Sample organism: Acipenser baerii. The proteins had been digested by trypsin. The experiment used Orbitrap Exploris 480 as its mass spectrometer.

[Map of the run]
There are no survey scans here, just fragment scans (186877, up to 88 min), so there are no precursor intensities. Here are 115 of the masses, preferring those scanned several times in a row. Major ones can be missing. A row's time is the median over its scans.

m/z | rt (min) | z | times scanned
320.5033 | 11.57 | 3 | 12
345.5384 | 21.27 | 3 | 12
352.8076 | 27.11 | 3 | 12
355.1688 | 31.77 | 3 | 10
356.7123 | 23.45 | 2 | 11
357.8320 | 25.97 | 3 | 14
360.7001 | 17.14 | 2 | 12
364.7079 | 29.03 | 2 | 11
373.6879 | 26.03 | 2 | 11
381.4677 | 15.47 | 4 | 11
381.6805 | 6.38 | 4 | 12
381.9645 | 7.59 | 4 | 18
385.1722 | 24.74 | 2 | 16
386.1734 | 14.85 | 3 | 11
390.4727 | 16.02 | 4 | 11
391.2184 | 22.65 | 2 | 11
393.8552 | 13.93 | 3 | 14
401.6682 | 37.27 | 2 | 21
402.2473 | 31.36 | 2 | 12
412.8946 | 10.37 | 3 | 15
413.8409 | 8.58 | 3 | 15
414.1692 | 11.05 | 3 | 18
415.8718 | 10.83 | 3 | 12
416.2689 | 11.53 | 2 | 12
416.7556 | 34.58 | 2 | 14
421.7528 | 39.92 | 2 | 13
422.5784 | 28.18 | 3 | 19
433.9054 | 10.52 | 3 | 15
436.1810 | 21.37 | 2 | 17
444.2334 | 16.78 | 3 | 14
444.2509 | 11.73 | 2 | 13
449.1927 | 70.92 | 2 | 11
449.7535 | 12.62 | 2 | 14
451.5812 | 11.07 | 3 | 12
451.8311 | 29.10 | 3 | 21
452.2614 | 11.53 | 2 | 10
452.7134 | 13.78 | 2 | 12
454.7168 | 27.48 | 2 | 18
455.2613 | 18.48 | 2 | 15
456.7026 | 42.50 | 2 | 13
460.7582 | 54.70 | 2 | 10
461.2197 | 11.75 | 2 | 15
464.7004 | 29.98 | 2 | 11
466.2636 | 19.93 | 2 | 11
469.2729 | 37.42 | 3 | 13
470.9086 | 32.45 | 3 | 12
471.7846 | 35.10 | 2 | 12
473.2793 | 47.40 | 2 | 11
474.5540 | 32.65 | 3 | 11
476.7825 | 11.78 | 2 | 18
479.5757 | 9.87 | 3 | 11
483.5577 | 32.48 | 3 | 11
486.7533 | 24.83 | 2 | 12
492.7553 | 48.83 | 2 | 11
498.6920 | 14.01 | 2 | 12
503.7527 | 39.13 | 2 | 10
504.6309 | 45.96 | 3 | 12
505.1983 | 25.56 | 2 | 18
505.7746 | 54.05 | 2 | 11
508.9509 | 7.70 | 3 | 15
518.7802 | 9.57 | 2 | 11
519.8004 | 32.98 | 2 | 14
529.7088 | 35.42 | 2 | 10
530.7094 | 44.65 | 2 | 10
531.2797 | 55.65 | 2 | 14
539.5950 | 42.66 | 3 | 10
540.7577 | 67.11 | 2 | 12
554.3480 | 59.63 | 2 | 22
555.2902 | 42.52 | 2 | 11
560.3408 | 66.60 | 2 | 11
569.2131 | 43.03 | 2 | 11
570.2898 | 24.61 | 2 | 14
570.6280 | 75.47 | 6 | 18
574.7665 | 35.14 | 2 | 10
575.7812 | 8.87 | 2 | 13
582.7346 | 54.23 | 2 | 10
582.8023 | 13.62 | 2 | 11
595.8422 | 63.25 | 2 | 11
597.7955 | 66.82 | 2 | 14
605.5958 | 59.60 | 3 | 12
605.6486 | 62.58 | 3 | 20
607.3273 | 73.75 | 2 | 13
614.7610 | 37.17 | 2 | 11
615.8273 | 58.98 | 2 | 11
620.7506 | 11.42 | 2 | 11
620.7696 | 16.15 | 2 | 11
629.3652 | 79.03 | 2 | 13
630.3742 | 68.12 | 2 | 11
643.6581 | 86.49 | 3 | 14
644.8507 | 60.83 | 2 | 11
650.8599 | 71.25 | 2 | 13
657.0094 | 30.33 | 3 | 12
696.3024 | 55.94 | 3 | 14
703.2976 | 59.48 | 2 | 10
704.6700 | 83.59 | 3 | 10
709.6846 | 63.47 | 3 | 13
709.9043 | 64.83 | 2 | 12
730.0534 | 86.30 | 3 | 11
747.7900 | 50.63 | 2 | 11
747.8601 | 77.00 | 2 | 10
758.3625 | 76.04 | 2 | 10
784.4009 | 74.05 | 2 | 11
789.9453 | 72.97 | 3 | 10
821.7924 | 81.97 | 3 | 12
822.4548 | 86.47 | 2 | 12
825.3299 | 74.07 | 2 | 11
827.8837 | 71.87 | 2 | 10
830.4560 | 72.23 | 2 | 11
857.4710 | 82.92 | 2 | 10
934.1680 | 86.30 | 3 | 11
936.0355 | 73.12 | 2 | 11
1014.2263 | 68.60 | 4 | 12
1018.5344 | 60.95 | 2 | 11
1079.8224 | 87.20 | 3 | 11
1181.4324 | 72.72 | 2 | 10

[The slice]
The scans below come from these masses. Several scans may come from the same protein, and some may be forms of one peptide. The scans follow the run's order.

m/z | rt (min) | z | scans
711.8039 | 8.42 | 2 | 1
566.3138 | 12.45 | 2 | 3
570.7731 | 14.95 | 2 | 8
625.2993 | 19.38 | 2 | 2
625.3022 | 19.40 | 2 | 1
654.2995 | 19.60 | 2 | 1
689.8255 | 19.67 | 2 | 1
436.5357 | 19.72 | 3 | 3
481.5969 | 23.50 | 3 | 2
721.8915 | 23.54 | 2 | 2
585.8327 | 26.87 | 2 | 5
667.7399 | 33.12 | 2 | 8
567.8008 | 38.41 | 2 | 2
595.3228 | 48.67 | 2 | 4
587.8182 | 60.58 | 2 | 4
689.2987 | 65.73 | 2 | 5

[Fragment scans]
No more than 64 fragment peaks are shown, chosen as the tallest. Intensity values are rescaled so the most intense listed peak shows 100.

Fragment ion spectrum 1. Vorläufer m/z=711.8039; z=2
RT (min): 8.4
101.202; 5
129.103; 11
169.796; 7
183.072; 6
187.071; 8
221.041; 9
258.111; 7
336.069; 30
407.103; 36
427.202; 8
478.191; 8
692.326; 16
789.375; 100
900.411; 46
Putative peptide: C[+45.9877]ADAVQPSNQESK
Probability: 0.90
Source protein: a variant or close relative of Vitellogenin-like (AOXY_G13922, A0AAD8G1Q3, Acipenser oxyrinchus)
What each peak is: 789.38: y7 | 900.41: y8-NH3 | 407.10: b4 | 336.07: b3 | 692.33: y6 | 129.10: y1-H2O | 221.04: b2 | 187.07: internal-AD | 258.11: internal-QE

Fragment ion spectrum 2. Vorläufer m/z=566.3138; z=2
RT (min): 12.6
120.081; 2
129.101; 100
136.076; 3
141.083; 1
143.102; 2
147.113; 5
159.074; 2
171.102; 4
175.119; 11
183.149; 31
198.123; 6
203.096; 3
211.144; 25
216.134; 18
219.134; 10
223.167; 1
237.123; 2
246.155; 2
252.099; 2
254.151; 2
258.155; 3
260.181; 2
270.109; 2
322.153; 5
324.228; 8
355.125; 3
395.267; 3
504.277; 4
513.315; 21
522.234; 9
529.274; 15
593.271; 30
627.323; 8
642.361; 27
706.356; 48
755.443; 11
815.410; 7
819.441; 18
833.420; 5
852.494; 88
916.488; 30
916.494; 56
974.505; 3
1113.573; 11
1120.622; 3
Putative peptide: SKPLLAAEM[+15.9949]R
Probability: 0.99
Source protein: a variant or close relative of Vitellogenin-like (AOXY_G13922, A0AAD8G1Q3, Acipenser oxyrinchus)
What each peak is: 852.49: y8-CH4SO | 916.49: y8 | 706.36: y6 | 593.27: y5 | 642.36: y6-CH4SO | 216.13: b2 | 819.44: y7 | 529.27: y5-CH4SO | 755.44: y7-CH4SO | 175.12: y1 | 522.23: y4 | 324.23: internal-PLL | 198.12: b2-H2O | 322.15: y2 | 258.16: y2-CH4SO | 395.27: internal-PLLA

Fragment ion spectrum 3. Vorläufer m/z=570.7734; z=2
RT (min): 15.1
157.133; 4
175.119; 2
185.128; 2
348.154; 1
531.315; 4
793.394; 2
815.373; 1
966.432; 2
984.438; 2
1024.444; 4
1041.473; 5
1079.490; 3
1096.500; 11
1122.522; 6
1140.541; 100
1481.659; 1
Putative peptide: VPETQFQNR plus a sodium ion in place of a proton (+21.982 Da), site not determined
Probability: 0.40
Other candidates: something unlisted 0.60
Source protein: a variant or close relative of Vitellogenin-like (AOXY_G13922, A0AAD8G1Q3, Acipenser oxyrinchus), if the peptide is right
What each peak is: 1140.54: p | 1041.47: y8 | 1024.44: y8-NH3 | 175.12: y1 | 793.39: y6 | 966.43: b8 | 348.15: b3

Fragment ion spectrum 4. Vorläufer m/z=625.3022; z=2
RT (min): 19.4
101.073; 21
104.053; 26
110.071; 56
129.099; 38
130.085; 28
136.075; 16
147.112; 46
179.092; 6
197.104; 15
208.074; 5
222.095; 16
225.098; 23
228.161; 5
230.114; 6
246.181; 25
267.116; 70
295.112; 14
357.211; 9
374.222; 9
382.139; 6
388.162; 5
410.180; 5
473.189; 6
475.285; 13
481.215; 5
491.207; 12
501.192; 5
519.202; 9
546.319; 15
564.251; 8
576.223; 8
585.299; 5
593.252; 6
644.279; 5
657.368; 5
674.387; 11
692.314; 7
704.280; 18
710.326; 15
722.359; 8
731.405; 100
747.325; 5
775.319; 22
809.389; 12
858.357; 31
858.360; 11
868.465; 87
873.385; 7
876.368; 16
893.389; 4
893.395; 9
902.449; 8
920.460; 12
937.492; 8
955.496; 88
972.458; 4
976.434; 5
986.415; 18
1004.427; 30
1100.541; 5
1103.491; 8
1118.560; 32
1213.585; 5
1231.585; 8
Putative peptide: MYSHGQATQVK
Probability: 0.99
Source protein: a variant or close relative of Vitellogenin-like (AOXY_G13922, A0AAD8G1Q3, Acipenser oxyrinchus)
What each peak is: 731.41: y7 | 955.50: y9 | 868.47: y8 | 267.12: a2 | 110.07: immonium H | 147.11: y1 | 1118.56: y10 | 858.36: b8-H2O | 1004.43: b9 | 130.09: y1-NH3 | 104.05: immonium M | 246.18: y2 | 225.10: internal-SH | 775.32: b7 | 986.42: b9-H2O | 704.28: b6 | 136.08: immonium Y | 876.37: b8 | 546.32: y5 | 197.10: internal-SH-CO | 295.11: b2 | 475.29: y4 | 491.21: a4 | 674.39: y6 | 357.21: y3-NH3 | 519.20: b4 | 1103.49: b10 | 937.49: y9-H2O | 576.22: b5 | 382.14: b3 | 230.11: internal-TQ | 410.18: internal-SHGQ | 388.16: b7^2 | 501.19: b4-H2O | 976.43: a9 | 747.33: a7 | 1100.54: y10-H2O

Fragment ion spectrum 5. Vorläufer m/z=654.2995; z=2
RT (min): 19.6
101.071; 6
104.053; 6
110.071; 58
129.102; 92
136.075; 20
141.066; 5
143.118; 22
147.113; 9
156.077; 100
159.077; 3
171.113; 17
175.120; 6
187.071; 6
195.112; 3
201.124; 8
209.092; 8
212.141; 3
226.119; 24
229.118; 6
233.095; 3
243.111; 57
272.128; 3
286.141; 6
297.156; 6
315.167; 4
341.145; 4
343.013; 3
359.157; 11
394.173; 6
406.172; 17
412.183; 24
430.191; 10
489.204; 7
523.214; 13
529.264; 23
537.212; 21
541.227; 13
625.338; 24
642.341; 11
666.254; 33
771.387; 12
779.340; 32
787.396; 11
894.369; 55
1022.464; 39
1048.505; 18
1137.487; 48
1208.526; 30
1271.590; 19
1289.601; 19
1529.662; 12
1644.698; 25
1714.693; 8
Putative peptide: VADKDIEMYSH
Probability: 0.99
Source protein: a variant or close relative of Vitellogenin-like (AOXY_G13922, A0AAD8G1Q3, Acipenser oxyrinchus)
What each peak is: 156.08: y1 | 110.07: immonium H | 243.11: y2 | 894.37: y7 | 1137.49: y9 | 1022.46: y8 | 666.25: y5 | 779.34: y6 | 1208.53: y10 | 529.26: b5 | 143.12: a2 | 537.21: y4 | 136.08: immonium Y | 171.11: b2 | 406.17: y3 | 771.39: b7 | 359.16: internal-DKD | 642.34: b6 | 430.19: internal-ADKD | 201.12: internal-DI-CO | 489.20: internal-DIEM | 229.12: internal-DI | 286.14: b3 | 187.07: internal-AD | 104.05: immonium M | 315.17: internal-ADK | 159.08: internal-AD-CO

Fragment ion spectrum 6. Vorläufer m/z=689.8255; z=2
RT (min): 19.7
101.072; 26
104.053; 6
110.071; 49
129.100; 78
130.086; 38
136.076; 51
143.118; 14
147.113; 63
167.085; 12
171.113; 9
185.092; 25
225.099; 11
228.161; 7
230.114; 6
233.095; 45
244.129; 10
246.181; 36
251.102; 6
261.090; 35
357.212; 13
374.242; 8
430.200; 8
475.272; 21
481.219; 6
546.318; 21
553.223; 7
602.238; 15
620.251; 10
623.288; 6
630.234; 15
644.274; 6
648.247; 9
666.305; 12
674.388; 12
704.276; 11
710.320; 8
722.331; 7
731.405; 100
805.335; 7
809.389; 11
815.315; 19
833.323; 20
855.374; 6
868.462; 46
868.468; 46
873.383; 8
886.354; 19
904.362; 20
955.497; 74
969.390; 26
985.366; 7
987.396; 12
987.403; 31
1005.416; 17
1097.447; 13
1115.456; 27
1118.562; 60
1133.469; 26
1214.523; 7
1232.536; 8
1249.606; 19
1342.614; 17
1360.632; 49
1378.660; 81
Compared with scan 4, the neutral mass is about 129.05 Da heavier. Recurring here: scan 4's y1, y2, y5, y6, y7, y8, y9 and y10. Moved by the same mass: that scan's b4 to 648.25 (b5 here), b6 to 833.32 (b7 here), b7 to 904.36 (b8 here), b8 to 1005.42 (b9 here), b9 to 1133.47 (b10 here).
Putative peptide: EMYSHGQATQVK
Probability: 0.99
Source protein: a variant or close relative of Vitellogenin-like (AOXY_G13922, A0AAD8G1Q3, Acipenser oxyrinchus)
What each peak is: 731.41: y7 | 955.50: y9 | 147.11: y1 | 1118.56: y10 | 136.08: immonium Y | 110.07: immonium H | 868.46: y8 | 233.10: a2 | 130.09: y1-NH3 | 246.18: y2 | 261.09: b2 | 1115.46: b10-H2O | 1133.47: b10 | 101.07: immonium Q | 546.32: y5 | 904.36: b8 | 833.32: b7 | 1249.61: y11 | 815.32: b7-H2O | 886.35: b8-H2O | 1005.42: b9 | 630.23: b5-H2O | 357.21: y3-NH3 | 674.39: y6 | 987.40: b9-H2O | 225.10: internal-SH | 620.25: a5 | 648.25: b5 | 374.24: y3 | 1232.54: b11 | 805.34: a7 | 1214.52: b11-H2O | 230.11: internal-TQ | 251.10: internal-YS | 104.05: immonium M

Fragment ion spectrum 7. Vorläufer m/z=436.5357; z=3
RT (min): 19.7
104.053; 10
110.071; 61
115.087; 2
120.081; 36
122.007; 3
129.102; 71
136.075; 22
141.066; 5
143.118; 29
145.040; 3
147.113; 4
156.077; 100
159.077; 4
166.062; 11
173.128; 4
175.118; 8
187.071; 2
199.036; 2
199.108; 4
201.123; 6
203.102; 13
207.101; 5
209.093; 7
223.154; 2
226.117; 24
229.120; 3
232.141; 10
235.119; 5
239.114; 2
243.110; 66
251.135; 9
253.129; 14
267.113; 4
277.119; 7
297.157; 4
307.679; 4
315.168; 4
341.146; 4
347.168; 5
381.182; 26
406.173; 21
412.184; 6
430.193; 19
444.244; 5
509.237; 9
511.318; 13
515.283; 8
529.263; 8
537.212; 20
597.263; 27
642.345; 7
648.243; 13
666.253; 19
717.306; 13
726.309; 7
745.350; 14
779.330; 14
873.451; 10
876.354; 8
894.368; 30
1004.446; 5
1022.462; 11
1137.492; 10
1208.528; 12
Same neutral mass as scan 5, in a different charge state and at about the same time. Shared peaks include scan 5's y3, y4, y5, y6, y7, y8, y9 and y10.
Putative peptide: VADKDIEMYSH
Probability: 0.99
Source protein: a variant or close relative of Vitellogenin-like (AOXY_G13922, A0AAD8G1Q3, Acipenser oxyrinchus)
What each peak is: 156.08: y1 | 243.11: y2 | 110.07: immonium H | 894.37: y7 | 143.12: a2 | 136.08: immonium Y | 406.17: y3 | 537.21: y4 | 666.25: y5 | 430.19: internal-ADKD | 779.33: y6 | 648.24: y5-H2O | 1208.53: y10 | 1022.46: y8 | 1137.49: y9 | 104.05: immonium M | 529.26: b5 | 876.35: y7-H2O | 642.35: b6 | 201.12: internal-DI-CO | 1004.45: y8-H2O | 159.08: internal-AD-CO | 199.11: b4-NH3^2 | 315.17: internal-ADK | 229.12: internal-DI | 187.07: internal-AD

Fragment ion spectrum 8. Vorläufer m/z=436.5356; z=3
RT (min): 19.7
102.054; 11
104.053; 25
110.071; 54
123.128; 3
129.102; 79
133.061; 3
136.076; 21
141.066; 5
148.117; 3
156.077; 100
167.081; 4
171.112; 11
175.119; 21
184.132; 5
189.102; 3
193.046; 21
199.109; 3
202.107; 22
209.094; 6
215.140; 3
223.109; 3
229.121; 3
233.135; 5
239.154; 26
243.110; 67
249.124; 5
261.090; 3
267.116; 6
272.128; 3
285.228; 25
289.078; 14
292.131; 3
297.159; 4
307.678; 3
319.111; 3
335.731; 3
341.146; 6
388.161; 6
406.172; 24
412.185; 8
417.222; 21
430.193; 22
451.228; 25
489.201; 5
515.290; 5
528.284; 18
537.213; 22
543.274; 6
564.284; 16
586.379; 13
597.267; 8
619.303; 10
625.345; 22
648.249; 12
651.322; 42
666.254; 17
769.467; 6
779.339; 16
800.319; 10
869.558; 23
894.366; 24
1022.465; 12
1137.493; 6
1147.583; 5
The same precursor as scan 7 and at about the same time. Shared peaks include that scan's y2, y3, y4, y5, y6, y7, y8 and y9.
Putative peptide: VADKDIEMYSH
Probability: 0.99
Source protein: a variant or close relative of Vitellogenin-like (AOXY_G13922, A0AAD8G1Q3, Acipenser oxyrinchus)
What each peak is: 156.08: y1 | 243.11: y2 | 110.07: immonium H | 104.05: immonium M | 894.37: y7 | 406.17: y3 | 537.21: y4 | 430.19: internal-ADKD | 136.08: immonium Y | 666.25: y5 | 779.34: y6 | 648.25: y5-H2O | 1022.47: y8 | 102.05: immonium E | 171.11: b2 | 1137.49: y9 | 388.16: y3-H2O | 489.20: internal-DIEM | 261.09: internal-EM | 199.11: b4-NH3^2

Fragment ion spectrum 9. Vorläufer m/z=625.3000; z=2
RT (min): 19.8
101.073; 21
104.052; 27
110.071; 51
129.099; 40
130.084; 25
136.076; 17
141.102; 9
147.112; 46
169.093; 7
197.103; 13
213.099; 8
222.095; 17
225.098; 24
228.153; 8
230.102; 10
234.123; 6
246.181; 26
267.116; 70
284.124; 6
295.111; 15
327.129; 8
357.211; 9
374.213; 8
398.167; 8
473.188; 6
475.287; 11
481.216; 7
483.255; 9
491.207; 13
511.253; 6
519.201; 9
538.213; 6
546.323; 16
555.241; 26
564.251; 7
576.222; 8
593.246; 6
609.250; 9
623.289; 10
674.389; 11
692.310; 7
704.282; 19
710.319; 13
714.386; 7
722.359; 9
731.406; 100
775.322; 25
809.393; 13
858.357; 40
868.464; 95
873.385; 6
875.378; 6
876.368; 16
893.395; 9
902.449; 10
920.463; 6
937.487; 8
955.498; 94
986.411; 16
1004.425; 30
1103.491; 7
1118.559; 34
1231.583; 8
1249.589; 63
The same precursor as scan 4 and at about the same time. Recurring here: scan 4's y2, y4, y5, y6, y7, y8, y9 and y10.
Putative peptide: MYSHGQATQVK
Probability: 0.99
Source protein: a variant or close relative of Vitellogenin-like (AOXY_G13922, A0AAD8G1Q3, Acipenser oxyrinchus)
What each peak is: 731.41: y7 | 868.46: y8 | 955.50: y9 | 267.12: a2 | 110.07: immonium H | 147.11: y1 | 858.36: b8-H2O | 1118.56: y10 | 1004.43: b9 | 104.05: immonium M | 246.18: y2 | 130.08: y1-NH3 | 775.32: b7 | 225.10: internal-SH | 704.28: b6 | 136.08: immonium Y | 986.41: b9-H2O | 876.37: b8 | 546.32: y5 | 295.11: b2 | 491.21: a4 | 197.10: internal-SH-CO | 674.39: y6 | 475.29: y4 | 519.20: b4 | 357.21: y3-NH3 | 937.49: y9-H2O | 576.22: b5 | 1103.49: b10 | 714.39: y7-NH3

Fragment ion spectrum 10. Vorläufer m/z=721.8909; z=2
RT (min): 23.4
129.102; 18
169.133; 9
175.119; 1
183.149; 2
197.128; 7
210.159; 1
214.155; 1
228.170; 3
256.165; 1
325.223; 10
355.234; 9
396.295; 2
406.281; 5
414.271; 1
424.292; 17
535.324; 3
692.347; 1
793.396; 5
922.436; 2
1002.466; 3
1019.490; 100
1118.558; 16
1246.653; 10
Putative peptide: PVKVPETQFQNR
Probability: 0.99
Source protein: a variant or close relative of Vitellogenin-like (AOXY_G13922, A0AAD8G1Q3, Acipenser oxyrinchus)
What each peak is: 1019.49: y8 | 424.29: b4 | 1118.56: y9 | 1246.65: y10 | 325.22: b3 | 169.13: a2 | 197.13: b2 | 793.40: y6 | 406.28: b4-H2O | 228.17: internal-VK | 1002.47: y8-NH3 | 922.44: y7 | 396.30: a4 | 175.12: y1 | 692.35: y5

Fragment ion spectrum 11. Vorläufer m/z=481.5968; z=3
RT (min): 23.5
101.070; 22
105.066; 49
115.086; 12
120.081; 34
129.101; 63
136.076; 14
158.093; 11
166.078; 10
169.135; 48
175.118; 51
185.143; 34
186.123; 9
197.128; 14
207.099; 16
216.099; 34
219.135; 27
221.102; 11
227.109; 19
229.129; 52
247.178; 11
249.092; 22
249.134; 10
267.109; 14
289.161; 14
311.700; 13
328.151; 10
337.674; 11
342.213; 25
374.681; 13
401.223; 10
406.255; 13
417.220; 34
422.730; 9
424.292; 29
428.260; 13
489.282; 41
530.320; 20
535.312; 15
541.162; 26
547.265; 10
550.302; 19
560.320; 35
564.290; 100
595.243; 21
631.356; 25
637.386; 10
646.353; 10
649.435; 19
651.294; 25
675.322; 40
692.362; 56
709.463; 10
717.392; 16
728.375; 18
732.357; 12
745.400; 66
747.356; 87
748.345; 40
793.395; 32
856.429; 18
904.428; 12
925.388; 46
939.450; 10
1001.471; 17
The same neutral mass as scan 10, at another charge and at about the same time. Recurring here: scan 10's b2, b4, y1 and y6.
Putative peptide: PVKVPETQFQNR
Probability: 0.99
Source protein: a variant or close relative of Vitellogenin-like (AOXY_G13922, A0AAD8G1Q3, Acipenser oxyrinchus)
What each peak is: 564.29: y4 | 175.12: y1 | 169.14: a2 | 675.32: y5-NH3 | 417.22: y3 | 120.08: immonium F | 793.40: y6 | 424.29: b4 | 101.07: immonium Q | 1001.47: y8-H2O | 197.13: b2 | 289.16: y2 | 904.43: y7-H2O | 158.09: y1-NH3 | 328.15: internal-PET | 547.27: y4-NH3

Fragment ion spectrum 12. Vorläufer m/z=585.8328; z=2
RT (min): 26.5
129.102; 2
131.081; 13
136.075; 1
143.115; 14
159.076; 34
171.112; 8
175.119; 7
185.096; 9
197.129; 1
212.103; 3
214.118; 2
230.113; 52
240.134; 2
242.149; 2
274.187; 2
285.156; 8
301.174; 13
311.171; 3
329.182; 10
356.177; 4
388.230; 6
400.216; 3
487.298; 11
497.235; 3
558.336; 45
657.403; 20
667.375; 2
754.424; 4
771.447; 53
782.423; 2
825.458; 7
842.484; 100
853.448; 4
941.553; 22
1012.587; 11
Putative peptide: SAAVANVAVNVR
Probability: 0.99
Source protein: a variant or close relative of Vitellogenin-like (AOXY_G13922, A0AAD8G1Q3, Acipenser oxyrinchus)
What each peak is: 842.48: y8 | 771.45: y7 | 230.11: b3 | 558.34: y5 | 159.08: b2 | 941.55: y9 | 657.40: y6 | 131.08: a2 | 1012.59: y10 | 487.30: y4 | 329.18: b4 | 171.11: internal-AV | 285.16: internal-VAN | 175.12: y1 | 825.46: y8-NH3 | 388.23: y3 | 754.42: y7-NH3 | 497.24: b6-NH3 | 311.17: b4-H2O | 212.10: b3-H2O | 400.22: b5 | 242.15: internal-AAV | 214.12: internal-NV | 274.19: y2

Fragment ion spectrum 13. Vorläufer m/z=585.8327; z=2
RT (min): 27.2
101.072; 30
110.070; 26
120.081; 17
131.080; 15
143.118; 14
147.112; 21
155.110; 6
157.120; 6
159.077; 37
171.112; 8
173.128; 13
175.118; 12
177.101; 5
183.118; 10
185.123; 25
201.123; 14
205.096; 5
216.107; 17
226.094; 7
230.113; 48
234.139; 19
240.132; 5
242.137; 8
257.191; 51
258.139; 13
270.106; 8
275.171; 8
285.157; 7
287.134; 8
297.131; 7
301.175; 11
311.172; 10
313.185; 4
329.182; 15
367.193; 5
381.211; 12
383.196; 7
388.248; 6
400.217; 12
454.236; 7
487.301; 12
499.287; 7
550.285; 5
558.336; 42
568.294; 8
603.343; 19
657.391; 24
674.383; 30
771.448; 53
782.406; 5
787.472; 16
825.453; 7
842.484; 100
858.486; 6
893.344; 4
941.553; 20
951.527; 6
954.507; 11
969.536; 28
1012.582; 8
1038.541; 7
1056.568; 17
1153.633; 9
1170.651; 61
The same precursor as scan 12. Shared peaks include scan 12's b5, y1, y4, y5, y7, y8, y9 and y10.
Putative peptide: SAAVANVAVNVR
Probability: 0.99
Source protein: a variant or close relative of Vitellogenin-like (AOXY_G13922, A0AAD8G1Q3, Acipenser oxyrinchus)
What each peak is: 842.48: y8 | 1170.65: p | 771.45: y7 | 230.11: b3 | 558.34: y5 | 159.08: b2 | 941.55: y9 | 131.08: a2 | 329.18: b4 | 400.22: b5 | 487.30: y4 | 175.12: y1 | 311.17: b4-H2O | 1012.58: y10 | 825.45: y8-NH3 | 285.16: internal-VAN | 313.19: internal-VNV

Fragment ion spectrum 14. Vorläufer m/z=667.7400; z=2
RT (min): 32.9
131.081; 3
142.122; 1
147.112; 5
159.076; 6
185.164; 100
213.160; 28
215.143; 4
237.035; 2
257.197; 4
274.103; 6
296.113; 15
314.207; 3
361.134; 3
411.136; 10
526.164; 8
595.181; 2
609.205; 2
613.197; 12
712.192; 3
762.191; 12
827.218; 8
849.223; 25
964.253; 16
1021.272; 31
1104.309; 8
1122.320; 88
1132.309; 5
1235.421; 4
Putative peptide: VITGDSC[+45.9877]SDDC[+45.9877]K
Probability: 0.99
Source protein: a variant or close relative of Vitellogenin-like (AOXY_G13922, A0AAD8G1Q3, Acipenser oxyrinchus)
What each peak is: 185.16: a2 | 1122.32: y10 | 1021.27: y9 | 213.16: b2 | 849.22: y7 | 964.25: y8 | 296.11: y2 | 613.20: y5 | 762.19: y6 | 411.14: y3 | 1104.31: y10-H2O | 526.16: y4 | 159.08: internal-TG | 274.10: internal-TGD | 147.11: y1 | 314.21: b3 | 361.13: internal-TGDS | 131.08: internal-TG-CO | 609.21: y11-H2O^2 | 237.04: internal-SC[+45.9877] | 595.18: y5-H2O

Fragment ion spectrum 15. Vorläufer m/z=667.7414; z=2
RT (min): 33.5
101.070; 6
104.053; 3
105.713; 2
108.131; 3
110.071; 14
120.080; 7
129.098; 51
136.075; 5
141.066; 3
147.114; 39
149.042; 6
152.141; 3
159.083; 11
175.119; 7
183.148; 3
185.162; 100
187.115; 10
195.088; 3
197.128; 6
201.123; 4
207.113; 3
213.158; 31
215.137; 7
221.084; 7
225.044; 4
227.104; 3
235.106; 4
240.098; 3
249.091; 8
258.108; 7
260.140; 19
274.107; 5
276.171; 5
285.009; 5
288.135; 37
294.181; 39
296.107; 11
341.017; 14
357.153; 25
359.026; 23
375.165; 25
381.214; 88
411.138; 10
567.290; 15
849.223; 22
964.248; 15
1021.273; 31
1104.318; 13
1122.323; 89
Same precursor as scan 14. Shared peaks include scan 14's b2, y1, y2, y3, y7, y8, y9 and y10.
Putative peptide: VITGDSC[+45.9877]SDDC[+45.9877]K
Probability: 0.99
Source protein: a variant or close relative of Vitellogenin-like (AOXY_G13922, A0AAD8G1Q3, Acipenser oxyrinchus)
What each peak is: 185.16: a2 | 1122.32: y10 | 147.11: y1 | 213.16: b2 | 1021.27: y9 | 849.22: y7 | 964.25: y8 | 1104.32: y10-H2O | 296.11: y2 | 411.14: y3 | 215.14: internal-IT | 197.13: internal-IT-H2O

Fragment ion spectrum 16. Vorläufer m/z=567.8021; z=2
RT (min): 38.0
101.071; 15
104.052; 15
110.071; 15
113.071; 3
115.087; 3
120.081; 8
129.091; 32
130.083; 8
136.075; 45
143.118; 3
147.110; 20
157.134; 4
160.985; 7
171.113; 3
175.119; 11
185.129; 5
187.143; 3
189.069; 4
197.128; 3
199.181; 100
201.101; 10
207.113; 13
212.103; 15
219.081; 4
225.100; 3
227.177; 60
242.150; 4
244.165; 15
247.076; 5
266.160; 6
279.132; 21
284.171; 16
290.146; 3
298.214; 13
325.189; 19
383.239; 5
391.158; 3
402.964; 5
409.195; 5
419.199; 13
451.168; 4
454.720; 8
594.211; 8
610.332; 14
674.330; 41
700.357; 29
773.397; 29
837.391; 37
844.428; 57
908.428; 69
Putative peptide: LLAYGSM[+15.9949]VHK
Probability: 0.99
Source protein: a variant or close relative of Vitellogenin-like (AOXY_G13922, A0AAD8G1Q3, Acipenser oxyrinchus)
What each peak is: 199.18: a2 | 908.43: y8 | 227.18: b2 | 844.43: y8-CH4SO | 136.08: immonium Y | 674.33: y6 | 837.39: y7 | 773.40: y7-CH4SO | 147.11: y1 | 284.17: y2 | 104.05: immonium M | 110.07: immonium H | 610.33: y6-CH4SO | 419.20: y7^2 | 298.21: b3 | 454.72: y8^2 | 266.16: y2-H2O | 383.24: y3 | 185.13: internal-LA | 157.13: internal-LA-CO

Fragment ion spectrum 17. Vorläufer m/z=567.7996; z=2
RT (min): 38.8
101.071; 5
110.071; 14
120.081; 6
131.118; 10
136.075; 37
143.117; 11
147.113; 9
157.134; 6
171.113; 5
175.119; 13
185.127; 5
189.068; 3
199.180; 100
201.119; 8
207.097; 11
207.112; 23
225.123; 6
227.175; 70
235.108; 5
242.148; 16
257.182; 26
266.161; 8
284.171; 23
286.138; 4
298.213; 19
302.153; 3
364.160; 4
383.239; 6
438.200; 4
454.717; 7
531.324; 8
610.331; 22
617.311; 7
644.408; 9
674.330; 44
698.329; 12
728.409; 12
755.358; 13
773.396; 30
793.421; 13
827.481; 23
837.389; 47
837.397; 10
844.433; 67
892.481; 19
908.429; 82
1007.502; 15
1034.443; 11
The same precursor as scan 16. Shared peaks include that scan's b3, y1, y2, y3, y6, y7, y8 and y8^2.
Putative peptide: LLAYGSM[+15.9949]VHK
Probability: 0.99
Source protein: a variant or close relative of Vitellogenin-like (AOXY_G13922, A0AAD8G1Q3, Acipenser oxyrinchus)
What each peak is: 199.18: a2 | 908.43: y8 | 227.18: b2 | 844.43: y8-CH4SO | 837.39: y7 | 674.33: y6 | 136.08: immonium Y | 773.40: y7-CH4SO | 284.17: y2 | 207.11: internal-AY-CO | 610.33: y6-CH4SO | 298.21: b3 | 110.07: immonium H | 147.11: y1 | 266.16: y2-H2O | 454.72: y8^2 | 617.31: y5 | 383.24: y3 | 157.13: internal-LA-CO | 185.13: internal-LA | 235.11: internal-AY

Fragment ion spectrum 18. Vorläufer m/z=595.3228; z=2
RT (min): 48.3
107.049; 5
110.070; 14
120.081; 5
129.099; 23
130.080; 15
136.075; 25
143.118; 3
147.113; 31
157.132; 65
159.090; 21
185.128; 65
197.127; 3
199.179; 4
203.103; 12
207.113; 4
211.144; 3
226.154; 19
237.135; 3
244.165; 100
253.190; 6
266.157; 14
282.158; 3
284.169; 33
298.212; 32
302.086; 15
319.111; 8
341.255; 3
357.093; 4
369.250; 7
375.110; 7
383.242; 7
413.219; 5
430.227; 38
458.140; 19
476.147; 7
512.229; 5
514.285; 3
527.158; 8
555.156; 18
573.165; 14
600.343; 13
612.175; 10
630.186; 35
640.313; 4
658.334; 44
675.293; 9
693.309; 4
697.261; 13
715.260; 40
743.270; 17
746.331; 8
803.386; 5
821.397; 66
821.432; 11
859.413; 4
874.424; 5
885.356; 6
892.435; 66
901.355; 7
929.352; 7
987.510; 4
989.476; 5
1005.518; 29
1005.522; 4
Against scan 16, the neutral mass is about 55.04 Da heavier. Recurring here: scan 16's y1, y2 and y3. Moved by the same mass: that scan's y7 to 892.44 (y8 here).
Putative peptide: ALLAYGSMVHK
Probability: 0.99
Source protein: a variant or close relative of Vitellogenin-like (AOXY_G13922, A0AAD8G1Q3, Acipenser oxyrinchus)
What each peak is: 892.44: y8 | 821.40: y7 | 185.13: b2 | 157.13: a2 | 658.33: y6 | 284.17: y2 | 298.21: b3 | 147.11: y1 | 1005.52: y9 | 136.08: immonium Y | 110.07: immonium H | 383.24: y3 | 369.25: b4 | 803.39: y7-H2O | 874.42: y8-H2O | 987.51: y9-H2O | 237.14: internal-VH | 341.26: a4 | 514.29: y4

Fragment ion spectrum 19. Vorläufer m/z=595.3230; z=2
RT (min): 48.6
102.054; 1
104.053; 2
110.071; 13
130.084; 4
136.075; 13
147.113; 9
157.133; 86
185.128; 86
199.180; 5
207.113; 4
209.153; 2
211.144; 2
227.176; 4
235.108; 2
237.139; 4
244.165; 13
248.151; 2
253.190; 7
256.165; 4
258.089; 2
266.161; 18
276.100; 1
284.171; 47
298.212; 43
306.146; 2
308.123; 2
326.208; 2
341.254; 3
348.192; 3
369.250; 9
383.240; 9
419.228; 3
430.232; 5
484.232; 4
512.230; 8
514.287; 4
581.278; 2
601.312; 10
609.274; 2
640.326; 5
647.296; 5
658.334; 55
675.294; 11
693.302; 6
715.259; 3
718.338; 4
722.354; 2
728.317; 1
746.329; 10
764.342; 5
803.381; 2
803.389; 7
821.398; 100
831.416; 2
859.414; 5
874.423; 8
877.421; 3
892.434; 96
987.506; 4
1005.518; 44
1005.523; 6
Same precursor as scan 18 and at about the same time. Shared peaks include that scan's b4, y1, y2, y3, y6, y7, y8 and y9.
Putative peptide: ALLAYGSMVHK
Probability: 0.99
Source protein: a variant or close relative of Vitellogenin-like (AOXY_G13922, A0AAD8G1Q3, Acipenser oxyrinchus)
What each peak is: 821.40: y7 | 892.43: y8 | 185.13: b2 | 157.13: a2 | 658.33: y6 | 284.17: y2 | 1005.52: y9 | 298.21: b3 | 266.16: y2-H2O | 136.08: immonium Y | 110.07: immonium H | 601.31: y5 | 383.24: y3 | 369.25: b4 | 147.11: y1 | 874.42: y8-H2O | 803.39: y7-H2O | 640.33: y6-H2O | 199.18: internal-LL-CO | 207.11: internal-AY-CO | 987.51: y9-H2O | 227.18: internal-LL | 341.25: a4 | 348.19: internal-LAY | 235.11: internal-AY | 104.05: immonium M | 308.12: internal-YGS | 258.09: internal-GSM-H2O | 276.10: internal-GSM

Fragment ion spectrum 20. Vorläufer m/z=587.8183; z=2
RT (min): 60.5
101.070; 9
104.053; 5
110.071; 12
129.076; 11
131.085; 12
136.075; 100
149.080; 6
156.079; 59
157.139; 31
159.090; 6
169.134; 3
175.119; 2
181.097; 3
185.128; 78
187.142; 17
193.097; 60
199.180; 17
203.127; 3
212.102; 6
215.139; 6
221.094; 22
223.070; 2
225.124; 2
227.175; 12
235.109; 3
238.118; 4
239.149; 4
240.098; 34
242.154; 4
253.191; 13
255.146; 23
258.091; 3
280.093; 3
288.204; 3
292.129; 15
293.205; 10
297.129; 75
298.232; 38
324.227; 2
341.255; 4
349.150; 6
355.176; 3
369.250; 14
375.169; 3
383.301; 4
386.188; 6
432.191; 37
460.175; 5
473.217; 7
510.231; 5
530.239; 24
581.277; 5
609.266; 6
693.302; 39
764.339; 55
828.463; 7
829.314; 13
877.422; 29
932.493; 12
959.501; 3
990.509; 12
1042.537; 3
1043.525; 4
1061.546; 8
Putative peptide: IALLAYGSMVH
Probability: 0.99
Source protein: a variant or close relative of Vitellogenin-like (AOXY_G13922, A0AAD8G1Q3, Acipenser oxyrinchus)
What each peak is: 136.08: immonium Y | 185.13: b2 | 193.10: internal-YG-CO | 156.08: y1 | 764.34: y7 | 693.30: y6 | 877.42: y8 | 530.24: y5 | 255.15: y2 | 221.09: internal-YG | 199.18: internal-LL-CO | 292.13: internal-AYG | 369.25: internal-ALLA | 227.18: internal-LL | 110.07: immonium H | 990.51: y9 | 1061.55: y10 | 473.22: y4 | 386.19: y3 | 104.05: immonium M | 1043.53: y10-H2O | 375.17: internal-GSMV | 235.11: internal-AY

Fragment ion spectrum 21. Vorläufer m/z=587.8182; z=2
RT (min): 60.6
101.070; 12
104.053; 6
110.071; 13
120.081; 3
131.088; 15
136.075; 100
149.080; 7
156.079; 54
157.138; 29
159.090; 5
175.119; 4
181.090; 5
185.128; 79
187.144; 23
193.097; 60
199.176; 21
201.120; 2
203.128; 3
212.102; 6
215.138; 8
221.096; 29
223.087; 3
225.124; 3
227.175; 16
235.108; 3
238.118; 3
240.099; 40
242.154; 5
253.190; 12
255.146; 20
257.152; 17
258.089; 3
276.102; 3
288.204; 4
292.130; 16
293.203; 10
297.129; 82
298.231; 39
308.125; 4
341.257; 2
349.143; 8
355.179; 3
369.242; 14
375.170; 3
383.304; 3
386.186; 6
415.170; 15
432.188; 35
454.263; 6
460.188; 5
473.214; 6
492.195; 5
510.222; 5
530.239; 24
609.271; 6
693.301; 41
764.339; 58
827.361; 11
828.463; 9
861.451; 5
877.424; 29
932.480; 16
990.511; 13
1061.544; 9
Same precursor as scan 20 and at about the same time. The peaks in common include scan 20's y3, y4, y5, y6, y7, y8, y9 and y10.
Putative peptide: IALLAYGSMVH
Probability: 0.99
Source protein: a variant or close relative of Vitellogenin-like (AOXY_G13922, A0AAD8G1Q3, Acipenser oxyrinchus)
What each peak is: 136.08: immonium Y | 185.13: b2 | 764.34: y7 | 156.08: y1 | 693.30: y6 | 877.42: y8 | 530.24: y5 | 255.15: y2 | 227.18: internal-LL | 292.13: internal-AYG | 110.07: immonium H | 990.51: y9 | 1061.54: y10 | 473.21: y4 | 386.19: y3 | 104.05: immonium M | 308.13: internal-YGS | 375.17: internal-GSMV | 276.10: internal-GSM | 258.09: internal-GSM-H2O | 235.11: internal-AY

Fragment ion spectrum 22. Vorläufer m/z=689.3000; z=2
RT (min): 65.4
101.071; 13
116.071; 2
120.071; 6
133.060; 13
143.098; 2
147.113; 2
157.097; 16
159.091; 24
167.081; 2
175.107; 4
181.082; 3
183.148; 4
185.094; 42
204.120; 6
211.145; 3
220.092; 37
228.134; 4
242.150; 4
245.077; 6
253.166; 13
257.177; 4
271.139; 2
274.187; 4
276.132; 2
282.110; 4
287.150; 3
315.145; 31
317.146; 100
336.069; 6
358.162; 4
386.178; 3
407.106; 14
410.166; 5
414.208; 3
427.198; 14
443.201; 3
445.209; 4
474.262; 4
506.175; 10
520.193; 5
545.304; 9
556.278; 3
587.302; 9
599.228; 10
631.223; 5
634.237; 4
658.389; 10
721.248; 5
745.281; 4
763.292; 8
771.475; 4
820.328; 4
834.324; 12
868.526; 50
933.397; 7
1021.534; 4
Putative peptide: WQIC[+45.9877]ADAVQPSN
Probability: 0.99
Source protein: a variant or close relative of Vitellogenin-like (AOXY_G13922, A0AAD8G1Q3, Acipenser oxyrinchus)
What each peak is: 317.15: y3 | 185.09: internal-PS | 220.09: y2 | 315.15: b2 | 159.09: immonium W | 157.10: internal-PS-CO | 427.20: y4-H2O | 407.11: internal-C[+45.9877]ADA | 133.06: y1 | 101.07: immonium Q | 834.32: b7 | 763.29: b6 | 933.40: b8 | 336.07: internal-C[+45.9877]AD | 445.21: y4 | 745.28: b6-H2O | 242.15: internal-QI | 228.13: internal-VQ | 287.15: a2 | 167.08: internal-PS-H2O

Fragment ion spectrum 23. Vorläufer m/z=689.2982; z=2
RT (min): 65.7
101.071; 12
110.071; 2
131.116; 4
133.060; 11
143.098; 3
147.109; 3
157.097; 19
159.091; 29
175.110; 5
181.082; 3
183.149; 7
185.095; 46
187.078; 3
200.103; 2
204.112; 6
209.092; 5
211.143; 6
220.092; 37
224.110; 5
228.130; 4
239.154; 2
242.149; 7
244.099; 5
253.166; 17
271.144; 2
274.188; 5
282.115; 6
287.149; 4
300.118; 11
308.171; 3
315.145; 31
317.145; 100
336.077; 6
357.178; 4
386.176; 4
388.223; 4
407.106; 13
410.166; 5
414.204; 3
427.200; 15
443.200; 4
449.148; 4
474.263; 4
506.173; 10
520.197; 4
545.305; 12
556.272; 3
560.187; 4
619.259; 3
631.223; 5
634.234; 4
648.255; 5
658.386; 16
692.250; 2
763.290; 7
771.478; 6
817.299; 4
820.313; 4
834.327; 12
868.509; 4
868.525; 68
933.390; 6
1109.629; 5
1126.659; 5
The same precursor as scan 22 and at about the same time. The peaks in common include scan 22's b2, b6, b7, b8, y1, y2 and y3.
Putative peptide: WQIC[+45.9877]ADAVQPSN
Probability: 0.99
Source protein: a variant or close relative of Vitellogenin-like (AOXY_G13922, A0AAD8G1Q3, Acipenser oxyrinchus)
What each peak is: 317.15: y3 | 220.09: y2 | 315.15: b2 | 159.09: immonium W | 407.11: internal-C[+45.9877]ADA | 101.07: immonium Q | 834.33: b7 | 133.06: y1 | 300.12: y3-NH3 | 763.29: b6 | 242.15: internal-QI | 933.39: b8 | 449.15: internal-IC[+45.9877]AD | 357.18: internal-ADAV | 287.15: a2 | 817.30: b7-NH3

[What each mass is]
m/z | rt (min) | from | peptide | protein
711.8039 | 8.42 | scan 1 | C[+45.9877]ADAVQPSNQESK | a variant or close relative of Vitellogenin-like (A0AAD8G1Q3)
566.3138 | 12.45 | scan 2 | SKPLLAAEM[+15.9949]R | a variant or close relative of Vitellogenin-like (A0AAD8G1Q3)
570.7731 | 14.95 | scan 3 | VPETQFQNR with a sodium ion in place of a proton (+21.982 Da); the site is not settled (only a guess) | a variant or close relative of Vitellogenin-like (A0AAD8G1Q3), if the peptide is right
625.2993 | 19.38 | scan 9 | MYSHGQATQVK | a variant or close relative of Vitellogenin-like (A0AAD8G1Q3)
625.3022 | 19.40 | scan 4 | MYSHGQATQVK | a variant or close relative of Vitellogenin-like (A0AAD8G1Q3)
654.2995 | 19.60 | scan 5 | VADKDIEMYSH | a variant or close relative of Vitellogenin-like (A0AAD8G1Q3)
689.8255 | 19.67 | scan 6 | EMYSHGQATQVK | a variant or close relative of Vitellogenin-like (A0AAD8G1Q3)
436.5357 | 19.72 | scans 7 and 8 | VADKDIEMYSH | a variant or close relative of Vitellogenin-like (A0AAD8G1Q3)
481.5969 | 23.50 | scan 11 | PVKVPETQFQNR | a variant or close relative of Vitellogenin-like (A0AAD8G1Q3)
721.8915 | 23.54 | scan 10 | PVKVPETQFQNR | a variant or close relative of Vitellogenin-like (A0AAD8G1Q3)
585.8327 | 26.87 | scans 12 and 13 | SAAVANVAVNVR | a variant or close relative of Vitellogenin-like (A0AAD8G1Q3)
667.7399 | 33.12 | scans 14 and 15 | VITGDSC[+45.9877]SDDC[+45.9877]K | a variant or close relative of Vitellogenin-like (A0AAD8G1Q3)
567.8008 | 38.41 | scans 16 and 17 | LLAYGSM[+15.9949]VHK | a variant or close relative of Vitellogenin-like (A0AAD8G1Q3)
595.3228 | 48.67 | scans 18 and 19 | ALLAYGSMVHK | a variant or close relative of Vitellogenin-like (A0AAD8G1Q3)
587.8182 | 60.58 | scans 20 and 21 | IALLAYGSMVH | a variant or close relative of Vitellogenin-like (A0AAD8G1Q3)
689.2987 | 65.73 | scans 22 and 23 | WQIC[+45.9877]ADAVQPSN | a variant or close relative of Vitellogenin-like (A0AAD8G1Q3)

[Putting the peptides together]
- Scans 1, 2, 4, 5, 6, 7, 8, 9, 10, 11, 12, 13, 14, 15, 16, 17, 18, 19, 20, 21, 22 and 23: 12 peptides of Vitellogenin-like (AOXY_G13922, A0AAD8G1Q3, Acipenser oxyrinchus) or of its close relatives. Scan 3 may belong here too.